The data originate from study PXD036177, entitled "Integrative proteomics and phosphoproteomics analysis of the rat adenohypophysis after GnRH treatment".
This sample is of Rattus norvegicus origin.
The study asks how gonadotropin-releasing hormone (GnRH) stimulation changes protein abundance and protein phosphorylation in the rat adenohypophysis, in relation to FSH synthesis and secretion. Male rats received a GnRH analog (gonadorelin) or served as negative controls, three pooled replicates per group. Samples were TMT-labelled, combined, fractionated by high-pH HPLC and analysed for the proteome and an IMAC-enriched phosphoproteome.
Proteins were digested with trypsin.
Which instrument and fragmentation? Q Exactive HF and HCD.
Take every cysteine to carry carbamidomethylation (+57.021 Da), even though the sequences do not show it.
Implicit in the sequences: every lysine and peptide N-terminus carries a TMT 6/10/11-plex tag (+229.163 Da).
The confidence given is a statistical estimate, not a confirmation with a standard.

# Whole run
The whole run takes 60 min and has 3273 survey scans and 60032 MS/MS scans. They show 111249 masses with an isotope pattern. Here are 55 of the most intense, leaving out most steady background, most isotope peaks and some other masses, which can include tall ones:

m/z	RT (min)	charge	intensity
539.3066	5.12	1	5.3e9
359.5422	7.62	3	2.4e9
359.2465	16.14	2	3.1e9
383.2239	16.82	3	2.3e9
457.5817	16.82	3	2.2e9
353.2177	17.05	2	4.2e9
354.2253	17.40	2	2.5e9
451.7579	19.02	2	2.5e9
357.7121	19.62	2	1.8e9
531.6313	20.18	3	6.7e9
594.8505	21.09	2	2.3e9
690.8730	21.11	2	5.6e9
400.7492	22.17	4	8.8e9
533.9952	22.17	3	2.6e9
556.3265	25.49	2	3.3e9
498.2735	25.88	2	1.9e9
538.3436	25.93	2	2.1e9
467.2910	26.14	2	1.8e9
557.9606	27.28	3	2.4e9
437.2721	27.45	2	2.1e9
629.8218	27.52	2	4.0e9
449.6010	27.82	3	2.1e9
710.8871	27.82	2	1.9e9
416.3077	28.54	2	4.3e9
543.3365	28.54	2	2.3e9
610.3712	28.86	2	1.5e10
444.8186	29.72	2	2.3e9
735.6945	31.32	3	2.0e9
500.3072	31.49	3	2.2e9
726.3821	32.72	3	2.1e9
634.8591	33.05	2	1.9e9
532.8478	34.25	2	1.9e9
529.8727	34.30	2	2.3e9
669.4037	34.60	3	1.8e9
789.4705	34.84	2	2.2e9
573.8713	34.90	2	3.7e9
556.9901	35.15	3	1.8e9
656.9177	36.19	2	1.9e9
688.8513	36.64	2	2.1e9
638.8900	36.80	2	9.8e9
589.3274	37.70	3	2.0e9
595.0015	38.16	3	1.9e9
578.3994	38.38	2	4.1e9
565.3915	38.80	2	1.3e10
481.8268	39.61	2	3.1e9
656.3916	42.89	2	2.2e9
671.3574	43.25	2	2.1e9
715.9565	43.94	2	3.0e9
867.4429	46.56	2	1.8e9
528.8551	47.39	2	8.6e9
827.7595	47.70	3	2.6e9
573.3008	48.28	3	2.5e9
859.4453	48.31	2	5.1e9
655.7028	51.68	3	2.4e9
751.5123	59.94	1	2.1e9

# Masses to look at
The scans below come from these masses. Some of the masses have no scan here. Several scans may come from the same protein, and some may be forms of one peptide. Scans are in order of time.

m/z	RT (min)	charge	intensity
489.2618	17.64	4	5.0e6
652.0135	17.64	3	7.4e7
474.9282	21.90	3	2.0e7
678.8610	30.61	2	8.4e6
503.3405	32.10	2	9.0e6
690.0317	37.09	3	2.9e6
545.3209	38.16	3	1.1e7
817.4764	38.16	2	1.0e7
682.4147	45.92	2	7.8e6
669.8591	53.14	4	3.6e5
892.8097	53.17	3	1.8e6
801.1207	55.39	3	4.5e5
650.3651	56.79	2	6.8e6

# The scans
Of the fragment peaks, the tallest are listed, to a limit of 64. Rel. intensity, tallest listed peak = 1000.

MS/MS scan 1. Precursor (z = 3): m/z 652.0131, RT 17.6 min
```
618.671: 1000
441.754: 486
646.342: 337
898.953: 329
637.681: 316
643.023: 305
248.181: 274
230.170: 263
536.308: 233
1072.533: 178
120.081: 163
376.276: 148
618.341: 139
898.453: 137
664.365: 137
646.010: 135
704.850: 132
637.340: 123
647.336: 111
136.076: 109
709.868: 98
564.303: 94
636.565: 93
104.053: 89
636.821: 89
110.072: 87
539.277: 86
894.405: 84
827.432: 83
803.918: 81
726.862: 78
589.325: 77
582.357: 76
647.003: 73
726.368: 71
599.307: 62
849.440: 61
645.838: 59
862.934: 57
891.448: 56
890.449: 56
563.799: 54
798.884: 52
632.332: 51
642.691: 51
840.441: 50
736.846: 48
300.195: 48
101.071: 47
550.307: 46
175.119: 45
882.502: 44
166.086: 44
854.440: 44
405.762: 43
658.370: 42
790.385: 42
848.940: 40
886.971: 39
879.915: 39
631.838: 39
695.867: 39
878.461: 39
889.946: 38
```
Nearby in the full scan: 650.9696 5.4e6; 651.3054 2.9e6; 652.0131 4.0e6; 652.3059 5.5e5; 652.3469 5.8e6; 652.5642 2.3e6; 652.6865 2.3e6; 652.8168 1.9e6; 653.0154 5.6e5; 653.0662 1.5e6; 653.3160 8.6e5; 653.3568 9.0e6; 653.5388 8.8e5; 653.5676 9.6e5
Candidates:
  NVRPADSGTYQCK, high, 99%
Protein: Coxsackie virus and adenovirus receptor-like 1 (Cxadrl1, G3V9H2)
Marked peaks: 376.276 -> y1 | 536.308 -> y2 | 664.365 -> y3 | 827.432 -> y4 | 1072.533 -> y7 | 300.195 -> b3^2+ | 882.502 -> b6 | 441.754 -> b6^2+ | 564.303 -> b9^2+ | 645.838 -> b10^2+ | 709.868 -> b11^2+ | 647.336 -> y3-NH3 | 582.357 -> b3-NH3 | 646.010 -> precursor-H2O^3+ | 646.342 -> precursor-NH3^3+ | 101.071 -> immonium Q | 136.076 -> immonium Y | 230.170 -> whole tag

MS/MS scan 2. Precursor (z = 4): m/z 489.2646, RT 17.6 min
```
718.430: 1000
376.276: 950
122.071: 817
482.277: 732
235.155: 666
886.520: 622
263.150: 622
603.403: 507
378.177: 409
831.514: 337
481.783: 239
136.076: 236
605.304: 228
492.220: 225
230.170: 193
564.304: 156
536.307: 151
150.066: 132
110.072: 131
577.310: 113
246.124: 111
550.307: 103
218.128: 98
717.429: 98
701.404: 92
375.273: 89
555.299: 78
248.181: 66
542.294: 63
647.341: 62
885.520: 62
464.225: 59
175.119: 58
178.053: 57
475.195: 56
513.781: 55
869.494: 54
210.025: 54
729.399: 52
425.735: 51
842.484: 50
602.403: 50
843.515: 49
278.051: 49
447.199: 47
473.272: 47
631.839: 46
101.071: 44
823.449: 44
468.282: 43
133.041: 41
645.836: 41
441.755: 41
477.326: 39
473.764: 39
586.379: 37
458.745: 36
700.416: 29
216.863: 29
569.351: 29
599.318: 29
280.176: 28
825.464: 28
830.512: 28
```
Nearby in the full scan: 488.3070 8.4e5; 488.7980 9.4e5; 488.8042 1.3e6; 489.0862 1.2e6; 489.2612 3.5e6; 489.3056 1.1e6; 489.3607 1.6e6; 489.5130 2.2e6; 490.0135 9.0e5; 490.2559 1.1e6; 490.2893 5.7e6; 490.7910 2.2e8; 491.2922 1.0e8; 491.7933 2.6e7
Same neutral mass as scan 1, in a different charge state and at about the same time. Shared peaks include scan 1's b6^2+, b9^2+, b10^2+, y1 and y2.
Candidates:
  NVRPADSGTYQCK, fairly high, 90%
Protein: Coxsackie virus and adenovirus receptor-like 1 (Cxadrl1, G3V9H2)
Marked peaks: 376.276 -> y1 | 536.307 -> y2 | 441.755 -> b6^2+ | 513.781 -> b8^2+ | 564.304 -> b9^2+ | 645.836 -> b10^2+ | 647.341 -> y3-NH3 | 555.299 -> b9-H2O^2+ | 101.071 -> immonium Q | 136.076 -> immonium Y | 230.170 -> whole tag

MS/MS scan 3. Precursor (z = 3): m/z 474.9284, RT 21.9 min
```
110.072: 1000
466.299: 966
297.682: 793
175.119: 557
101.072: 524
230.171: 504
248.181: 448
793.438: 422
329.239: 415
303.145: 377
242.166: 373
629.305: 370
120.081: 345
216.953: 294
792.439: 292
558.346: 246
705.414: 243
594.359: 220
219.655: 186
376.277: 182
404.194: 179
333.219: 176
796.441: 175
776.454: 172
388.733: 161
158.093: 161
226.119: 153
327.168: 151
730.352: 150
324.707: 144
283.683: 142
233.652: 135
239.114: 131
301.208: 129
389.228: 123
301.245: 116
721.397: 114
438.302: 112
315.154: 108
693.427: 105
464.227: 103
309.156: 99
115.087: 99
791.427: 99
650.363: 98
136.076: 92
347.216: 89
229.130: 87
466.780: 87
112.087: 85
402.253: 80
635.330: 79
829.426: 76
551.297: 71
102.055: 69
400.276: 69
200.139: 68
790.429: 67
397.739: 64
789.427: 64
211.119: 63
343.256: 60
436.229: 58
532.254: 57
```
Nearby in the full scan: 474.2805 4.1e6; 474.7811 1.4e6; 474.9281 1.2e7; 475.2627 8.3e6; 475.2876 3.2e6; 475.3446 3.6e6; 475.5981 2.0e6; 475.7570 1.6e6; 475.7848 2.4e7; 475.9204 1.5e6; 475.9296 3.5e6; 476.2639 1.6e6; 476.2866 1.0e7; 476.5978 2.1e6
Candidates:
  VHQVTPQTHF, high, 99%
Protein: PITH domain-containing protein 1 (Pithd1, A0A8I6AJ04)
Marked peaks: 303.145 -> y2 | 404.194 -> y3 | 532.254 -> y4 | 629.305 -> y5 | 315.154 -> y5^2+ | 730.352 -> y6 | 829.426 -> y7 | 329.239 -> b1 | 466.299 -> b2 | 233.652 -> b2^2+ | 594.359 -> b3 | 297.682 -> b3^2+ | 693.427 -> b4 | 347.216 -> b4^2+ | 397.739 -> b5^2+ | 388.733 -> b5-H2O^2+ | 389.228 -> b5-NH3^2+ | 301.245 -> a1 | 438.302 -> a2 | 211.119 -> int TH-CO | 226.119 -> int PQ | 239.114 -> int TH | 309.156 -> int TPQ-H2O | 327.168 -> int TPQ | 464.227 -> int PQTH | 101.072 -> immonium Q | 110.072 -> immonium H | 120.081 -> immonium F | 230.171 -> whole tag

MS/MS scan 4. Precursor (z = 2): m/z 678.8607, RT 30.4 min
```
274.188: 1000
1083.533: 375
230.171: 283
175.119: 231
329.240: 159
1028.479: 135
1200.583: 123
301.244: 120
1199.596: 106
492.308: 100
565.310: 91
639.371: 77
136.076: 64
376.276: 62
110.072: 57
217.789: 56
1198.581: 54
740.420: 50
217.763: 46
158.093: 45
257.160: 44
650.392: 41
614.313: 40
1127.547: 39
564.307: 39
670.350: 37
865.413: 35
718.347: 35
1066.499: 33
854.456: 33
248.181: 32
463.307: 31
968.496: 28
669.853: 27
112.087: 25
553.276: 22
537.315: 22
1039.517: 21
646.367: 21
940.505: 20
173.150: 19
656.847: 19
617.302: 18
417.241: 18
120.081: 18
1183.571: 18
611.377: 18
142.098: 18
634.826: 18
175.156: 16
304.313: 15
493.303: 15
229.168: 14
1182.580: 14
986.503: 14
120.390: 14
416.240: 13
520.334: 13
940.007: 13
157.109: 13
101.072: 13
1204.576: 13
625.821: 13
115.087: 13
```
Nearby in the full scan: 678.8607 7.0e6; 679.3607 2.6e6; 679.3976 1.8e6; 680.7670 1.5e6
Candidates:
  VYFTNNDVR, high, 99%
Protein: Coxsackie virus and adenovirus receptor-like 1 (Cxadrl1, G3V9H2)
Marked peaks: 175.119 -> y1 | 274.188 -> y2 | 617.302 -> y5 | 718.347 -> y6 | 865.413 -> y7 | 1028.479 -> y8 | 329.240 -> b1 | 492.308 -> b2 | 639.371 -> b3 | 740.420 -> b4 | 854.456 -> b5 | 968.496 -> b6 | 1083.533 -> b7 | 157.109 -> y1-H2O | 158.093 -> y1-NH3 | 257.160 -> y2-NH3 | 1066.499 -> b7-NH3 | 301.244 -> a1 | 611.377 -> a3 | 940.505 -> a6 | 669.853 -> precursor-H2O^2+ | 670.350 -> precursor-NH3^2+ | 112.087 -> immonium R-NH3 | 120.081 -> immonium F | 136.076 -> immonium Y | 230.171 -> whole tag

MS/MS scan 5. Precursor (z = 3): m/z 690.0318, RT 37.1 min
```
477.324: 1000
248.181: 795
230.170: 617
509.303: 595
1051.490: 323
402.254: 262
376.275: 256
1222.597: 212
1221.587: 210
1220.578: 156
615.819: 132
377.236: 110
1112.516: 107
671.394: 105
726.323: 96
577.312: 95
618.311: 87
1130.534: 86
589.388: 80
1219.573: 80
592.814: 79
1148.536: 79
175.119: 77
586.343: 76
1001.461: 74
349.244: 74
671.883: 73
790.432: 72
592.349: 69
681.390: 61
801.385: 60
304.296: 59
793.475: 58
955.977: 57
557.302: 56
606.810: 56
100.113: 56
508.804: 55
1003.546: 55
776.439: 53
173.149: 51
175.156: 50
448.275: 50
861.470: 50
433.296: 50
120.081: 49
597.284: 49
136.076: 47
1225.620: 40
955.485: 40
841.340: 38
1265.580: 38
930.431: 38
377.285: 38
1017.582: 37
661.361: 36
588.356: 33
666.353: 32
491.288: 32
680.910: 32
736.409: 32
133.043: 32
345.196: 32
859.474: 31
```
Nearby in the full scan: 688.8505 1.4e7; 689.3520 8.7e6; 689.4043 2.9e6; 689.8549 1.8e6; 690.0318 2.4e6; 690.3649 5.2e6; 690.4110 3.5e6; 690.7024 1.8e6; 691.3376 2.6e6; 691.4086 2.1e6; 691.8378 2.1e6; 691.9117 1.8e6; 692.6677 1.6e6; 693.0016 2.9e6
Candidates:
  KTDVDPLDEVCYR, high, 99%
Protein: DENN domain containing 4C (Dennd4c, A0ABK0L1E9)
Marked peaks: 175.119 -> y1 | 597.284 -> y4 | 726.323 -> y5 | 1051.490 -> y8 | 1265.580 -> y10 | 402.254 -> b3^2+ | 509.303 -> b5^2+ | 671.883 -> b8^2+ | 736.409 -> b9^2+ | 133.043 -> immonium C(cam) | 136.076 -> immonium Y | 230.170 -> whole tag
Likely interfering peptide: FGGALDAAAK (2+), giving 376.275 -> y1 | 589.388 -> y4 | 790.432 -> b6 | 861.470 -> b7 | 1003.546 -> b9

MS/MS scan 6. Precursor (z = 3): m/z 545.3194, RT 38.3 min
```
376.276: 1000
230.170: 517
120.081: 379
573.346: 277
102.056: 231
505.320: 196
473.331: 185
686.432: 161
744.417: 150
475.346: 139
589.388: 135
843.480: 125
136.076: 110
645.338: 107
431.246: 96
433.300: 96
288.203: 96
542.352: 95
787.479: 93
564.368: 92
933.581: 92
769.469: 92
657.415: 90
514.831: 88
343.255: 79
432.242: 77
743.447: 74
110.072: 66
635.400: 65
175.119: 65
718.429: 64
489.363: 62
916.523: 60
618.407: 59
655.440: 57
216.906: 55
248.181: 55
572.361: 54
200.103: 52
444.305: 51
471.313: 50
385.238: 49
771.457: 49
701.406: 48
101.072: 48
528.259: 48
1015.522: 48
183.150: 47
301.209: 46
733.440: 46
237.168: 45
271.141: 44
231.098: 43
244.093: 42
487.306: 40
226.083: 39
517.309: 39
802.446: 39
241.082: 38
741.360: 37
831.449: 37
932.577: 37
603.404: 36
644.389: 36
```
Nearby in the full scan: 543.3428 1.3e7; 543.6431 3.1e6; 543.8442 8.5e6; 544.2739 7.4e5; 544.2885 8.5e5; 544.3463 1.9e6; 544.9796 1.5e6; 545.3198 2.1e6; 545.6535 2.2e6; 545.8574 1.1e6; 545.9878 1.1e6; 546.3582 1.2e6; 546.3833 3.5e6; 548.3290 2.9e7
Candidates:
  ITELTEENVK, high, 99%
Protein: DNA-directed RNA polymerase II subunit RPB3 (Polr2c, A0A8I6G683)
Marked peaks: 376.276 -> y1 | 475.346 -> y2 | 589.388 -> y3 | 718.429 -> y4 | 343.255 -> b1 | 444.305 -> b2 | 573.346 -> b3 | 686.432 -> b4 | 787.479 -> b5 | 916.523 -> b6 | 572.361 -> y3-NH3 | 701.406 -> y4-NH3 | 769.469 -> b5-H2O | 102.056 -> immonium E | 230.170 -> whole tag

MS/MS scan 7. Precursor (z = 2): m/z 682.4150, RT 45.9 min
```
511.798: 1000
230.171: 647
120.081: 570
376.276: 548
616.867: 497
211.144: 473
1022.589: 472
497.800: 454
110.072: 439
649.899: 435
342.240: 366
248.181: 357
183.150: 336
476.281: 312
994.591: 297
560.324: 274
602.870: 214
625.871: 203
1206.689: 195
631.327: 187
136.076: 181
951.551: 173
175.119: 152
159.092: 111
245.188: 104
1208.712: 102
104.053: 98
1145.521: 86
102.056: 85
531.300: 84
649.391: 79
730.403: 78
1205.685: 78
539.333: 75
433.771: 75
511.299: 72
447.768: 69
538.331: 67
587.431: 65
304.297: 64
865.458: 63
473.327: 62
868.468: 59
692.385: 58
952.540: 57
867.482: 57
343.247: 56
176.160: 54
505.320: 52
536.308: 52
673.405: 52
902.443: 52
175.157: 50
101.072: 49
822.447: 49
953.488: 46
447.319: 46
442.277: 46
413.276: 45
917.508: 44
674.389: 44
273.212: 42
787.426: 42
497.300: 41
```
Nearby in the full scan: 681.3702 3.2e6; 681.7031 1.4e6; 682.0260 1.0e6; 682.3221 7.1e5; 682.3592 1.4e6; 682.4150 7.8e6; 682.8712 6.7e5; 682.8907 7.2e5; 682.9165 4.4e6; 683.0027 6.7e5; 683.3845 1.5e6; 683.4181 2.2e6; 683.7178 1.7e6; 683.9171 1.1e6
Candidates:
  KCFGAPLI, fairly high, 95%
Protein: DENN domain containing 4C (Dennd4c, A0ABK0L1E9)
Marked peaks: 245.188 -> y2 | 342.240 -> y3 | 413.276 -> y4 | 587.431 -> b1 | 951.551 -> b4 | 476.281 -> b4^2+ | 1022.589 -> b5 | 511.798 -> b5^2+ | 560.324 -> b6^2+ | 616.867 -> b7^2+ | 994.591 -> a5 | 673.405 -> precursor-H2O^2+ | 120.081 -> immonium F | 230.171 -> whole tag

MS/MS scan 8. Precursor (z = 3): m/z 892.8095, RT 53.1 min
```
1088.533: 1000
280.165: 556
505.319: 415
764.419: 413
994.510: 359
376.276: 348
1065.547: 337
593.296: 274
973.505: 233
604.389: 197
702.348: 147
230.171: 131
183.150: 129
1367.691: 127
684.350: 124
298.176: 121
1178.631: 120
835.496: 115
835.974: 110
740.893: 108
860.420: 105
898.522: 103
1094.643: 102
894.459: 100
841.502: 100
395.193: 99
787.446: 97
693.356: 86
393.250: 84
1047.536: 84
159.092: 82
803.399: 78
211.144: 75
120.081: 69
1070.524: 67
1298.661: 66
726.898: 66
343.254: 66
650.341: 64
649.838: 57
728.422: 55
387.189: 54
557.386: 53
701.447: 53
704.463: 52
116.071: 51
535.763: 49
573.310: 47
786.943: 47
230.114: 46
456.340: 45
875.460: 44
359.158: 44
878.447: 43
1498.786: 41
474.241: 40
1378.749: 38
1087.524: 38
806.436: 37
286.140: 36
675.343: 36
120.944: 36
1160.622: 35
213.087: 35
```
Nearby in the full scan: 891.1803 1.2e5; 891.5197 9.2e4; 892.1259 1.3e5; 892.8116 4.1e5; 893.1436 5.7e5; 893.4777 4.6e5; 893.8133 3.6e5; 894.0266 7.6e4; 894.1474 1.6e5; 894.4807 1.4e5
Candidates:
  EDVETGLDPLSLLATECVEK, high, 99%
Protein: DENN domain containing 4C (Dennd4c, A0ABK0L1E9)
Marked peaks: 376.276 -> y1 | 505.319 -> y2 | 604.389 -> y3 | 764.419 -> y4 | 994.510 -> y6 | 1065.547 -> y7 | 1178.631 -> y8 | 1378.749 -> y10 | 474.241 -> b2 | 573.310 -> b3 | 702.348 -> b4 | 803.399 -> b5 | 860.420 -> b6 | 973.505 -> b7 | 1088.533 -> b8 | 1298.661 -> b10 | 1498.786 -> b12 | 1047.536 -> y7-H2O | 1160.622 -> y8-H2O | 1070.524 -> b8-H2O | 1367.691 -> b11-H2O | 183.150 -> int PL-CO | 211.144 -> int PL | 213.087 -> int DP | 280.165 -> int PLS-H2O | 286.140 -> int GLD | 298.176 -> int PLS | 387.189 -> int VETG | 230.171 -> whole tag

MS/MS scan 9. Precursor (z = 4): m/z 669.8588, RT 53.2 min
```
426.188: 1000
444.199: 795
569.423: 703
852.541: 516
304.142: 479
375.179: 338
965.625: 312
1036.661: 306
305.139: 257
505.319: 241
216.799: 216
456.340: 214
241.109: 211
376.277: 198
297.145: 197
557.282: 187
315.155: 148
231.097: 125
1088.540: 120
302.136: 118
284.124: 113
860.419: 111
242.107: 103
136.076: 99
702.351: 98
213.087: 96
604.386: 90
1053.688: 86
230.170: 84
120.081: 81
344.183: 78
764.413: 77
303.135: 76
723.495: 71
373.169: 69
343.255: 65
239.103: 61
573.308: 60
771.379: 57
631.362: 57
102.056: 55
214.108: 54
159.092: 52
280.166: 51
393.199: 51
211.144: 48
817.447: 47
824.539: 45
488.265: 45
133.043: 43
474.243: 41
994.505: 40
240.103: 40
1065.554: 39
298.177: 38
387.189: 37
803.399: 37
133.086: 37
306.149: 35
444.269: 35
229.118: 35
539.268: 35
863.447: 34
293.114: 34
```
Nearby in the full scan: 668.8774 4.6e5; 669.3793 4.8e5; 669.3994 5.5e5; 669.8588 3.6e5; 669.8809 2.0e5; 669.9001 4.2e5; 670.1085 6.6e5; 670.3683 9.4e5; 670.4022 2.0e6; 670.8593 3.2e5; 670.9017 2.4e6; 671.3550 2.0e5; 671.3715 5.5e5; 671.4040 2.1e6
Same neutral mass as scan 8, in a different charge state and at about the same time. Recurring here: scan 8's b6, b8, y1, y2, y3, y4, y6 and y7.
Candidates:
  EDVETGLDPLSLLATECVEK, fairly high, 90%
Protein: DENN domain containing 4C (Dennd4c, A0ABK0L1E9)
Marked peaks: 376.277 -> y1 | 505.319 -> y2 | 604.386 -> y3 | 764.413 -> y4 | 994.505 -> y6 | 1065.554 -> y7 | 474.243 -> b2 | 573.308 -> b3 | 702.351 -> b4 | 803.399 -> b5 | 860.419 -> b6 | 1088.540 -> b8 | 102.056 -> immonium E | 133.043 -> immonium C(cam) | 230.170 -> whole tag

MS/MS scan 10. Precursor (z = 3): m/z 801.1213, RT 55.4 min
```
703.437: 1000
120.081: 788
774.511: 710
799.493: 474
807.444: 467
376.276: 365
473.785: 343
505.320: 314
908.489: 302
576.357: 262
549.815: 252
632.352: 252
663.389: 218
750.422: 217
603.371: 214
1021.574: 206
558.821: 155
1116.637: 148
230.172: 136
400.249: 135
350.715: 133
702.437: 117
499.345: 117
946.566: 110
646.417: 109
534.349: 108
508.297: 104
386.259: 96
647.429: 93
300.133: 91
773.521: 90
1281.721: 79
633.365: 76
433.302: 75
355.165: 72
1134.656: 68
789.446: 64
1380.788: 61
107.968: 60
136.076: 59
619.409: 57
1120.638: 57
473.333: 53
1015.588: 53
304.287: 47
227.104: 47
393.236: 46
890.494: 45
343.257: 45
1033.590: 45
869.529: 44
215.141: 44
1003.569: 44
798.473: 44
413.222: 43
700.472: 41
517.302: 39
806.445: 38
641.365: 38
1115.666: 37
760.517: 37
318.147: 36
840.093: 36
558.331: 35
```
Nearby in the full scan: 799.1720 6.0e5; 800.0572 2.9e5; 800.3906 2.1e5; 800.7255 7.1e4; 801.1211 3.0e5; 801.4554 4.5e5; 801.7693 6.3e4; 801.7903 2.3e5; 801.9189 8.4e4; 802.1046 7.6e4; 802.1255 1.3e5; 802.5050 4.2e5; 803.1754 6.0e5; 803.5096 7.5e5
Candidates:
  YPLPVFSTFVLTGSSAEK, high, 99%
Protein: DENN domain containing 4C (Dennd4c, A0ABK0L1E9)
Marked peaks: 376.276 -> y1 | 505.320 -> y2 | 576.357 -> y3 | 663.389 -> y4 | 750.422 -> y5 | 807.444 -> y6 | 908.489 -> y7 | 1021.574 -> y8 | 1120.638 -> y9 | 393.236 -> b1 | 603.371 -> b3 | 799.493 -> b5 | 946.566 -> b6 | 1033.590 -> b7 | 1134.656 -> b8 | 1281.721 -> b9 | 1380.788 -> b10 | 1003.569 -> y8-H2O | 1015.588 -> b7-H2O | 1116.637 -> b8-H2O | 215.141 -> int LT | 641.365 -> int PLPVFS | 120.081 -> immonium F | 136.076 -> immonium Y | 230.172 -> whole tag

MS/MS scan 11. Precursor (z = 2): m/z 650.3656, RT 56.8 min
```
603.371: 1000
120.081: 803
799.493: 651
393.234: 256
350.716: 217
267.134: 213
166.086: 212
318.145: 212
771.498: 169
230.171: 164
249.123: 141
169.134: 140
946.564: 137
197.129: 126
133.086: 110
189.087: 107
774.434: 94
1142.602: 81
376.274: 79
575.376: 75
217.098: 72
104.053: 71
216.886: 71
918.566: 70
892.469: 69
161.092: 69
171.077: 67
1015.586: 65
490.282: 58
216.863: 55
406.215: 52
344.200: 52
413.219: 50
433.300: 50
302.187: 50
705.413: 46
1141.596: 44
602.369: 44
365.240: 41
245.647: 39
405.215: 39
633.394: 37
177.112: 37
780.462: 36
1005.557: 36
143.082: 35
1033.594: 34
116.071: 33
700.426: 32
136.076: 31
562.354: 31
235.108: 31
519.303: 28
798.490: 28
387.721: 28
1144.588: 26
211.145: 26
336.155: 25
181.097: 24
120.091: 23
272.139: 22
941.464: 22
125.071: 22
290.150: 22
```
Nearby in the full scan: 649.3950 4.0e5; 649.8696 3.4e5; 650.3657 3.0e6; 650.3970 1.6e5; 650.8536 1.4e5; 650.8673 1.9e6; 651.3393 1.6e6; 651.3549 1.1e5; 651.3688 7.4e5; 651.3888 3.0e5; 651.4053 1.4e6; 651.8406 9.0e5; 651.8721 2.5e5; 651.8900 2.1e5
Against scan 10, this peptide measures about 1101.63 Da lighter. The peaks in common include scan 10's b1, b3, b5, b6 and b7.
Candidates:
  YPLPVFSTF, high, 99%
Protein: DENN domain containing 4C (Dennd4c, A0ABK0L1E9)
Marked peaks: 166.086 -> y1 | 267.134 -> y2 | 393.234 -> b1 | 490.282 -> b2 | 603.371 -> b3 | 700.426 -> b4 | 799.493 -> b5 | 946.564 -> b6 | 1033.594 -> b7 | 249.123 -> y2-H2O | 336.155 -> y3-H2O | 1015.586 -> b7-H2O | 365.240 -> a1 | 575.376 -> a3 | 771.498 -> a5 | 918.566 -> a6 | 161.092 -> int ST-CO | 169.134 -> int PV-CO | 171.077 -> int ST-H2O | 189.087 -> int ST | 197.129 -> int PV | 211.145 -> int PL | 217.098 -> int FS-H2O | 235.108 -> int FS | 344.200 -> int PVF | 120.081 -> immonium F | 136.076 -> immonium Y | 230.171 -> whole tag

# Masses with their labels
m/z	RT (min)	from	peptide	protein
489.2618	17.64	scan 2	NVRPADSGTYQCK	Cxadrl1
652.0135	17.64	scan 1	NVRPADSGTYQCK	Cxadrl1
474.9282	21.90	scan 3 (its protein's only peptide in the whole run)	VHQVTPQTHF	Pithd1 (rests on one peptide)
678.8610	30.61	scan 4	VYFTNNDVR	Cxadrl1
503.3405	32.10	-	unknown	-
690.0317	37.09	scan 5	KTDVDPLDEVCYR	Dennd4c
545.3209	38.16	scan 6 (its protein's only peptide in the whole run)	ITELTEENVK	Polr2c (rests on one peptide)
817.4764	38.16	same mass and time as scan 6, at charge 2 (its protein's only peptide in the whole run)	ITELTEENVK	Polr2c (rests on one peptide)
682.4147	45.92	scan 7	KCFGAPLI	Dennd4c
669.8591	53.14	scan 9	EDVETGLDPLSLLATECVEK	Dennd4c
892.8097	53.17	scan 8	EDVETGLDPLSLLATECVEK	Dennd4c
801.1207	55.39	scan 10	YPLPVFSTFVLTGSSAEK	Dennd4c
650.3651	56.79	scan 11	YPLPVFSTF	Dennd4c

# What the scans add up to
- Scans 1, 2 and 4: 2 peptides of Coxsackie virus and adenovirus receptor-like 1 (Cxadrl1, G3V9H2). These scans cover residues 110-122 and 342-350 of its 390 residues.
- Scans 5, 7, 8, 9, 10 and 11: 5 peptides of DENN domain containing 4C (Dennd4c, A0ABK0L1E9). These scans cover residues 250-267, 812-824, 1243-1262 and 1944-1951 of its 1951 residues.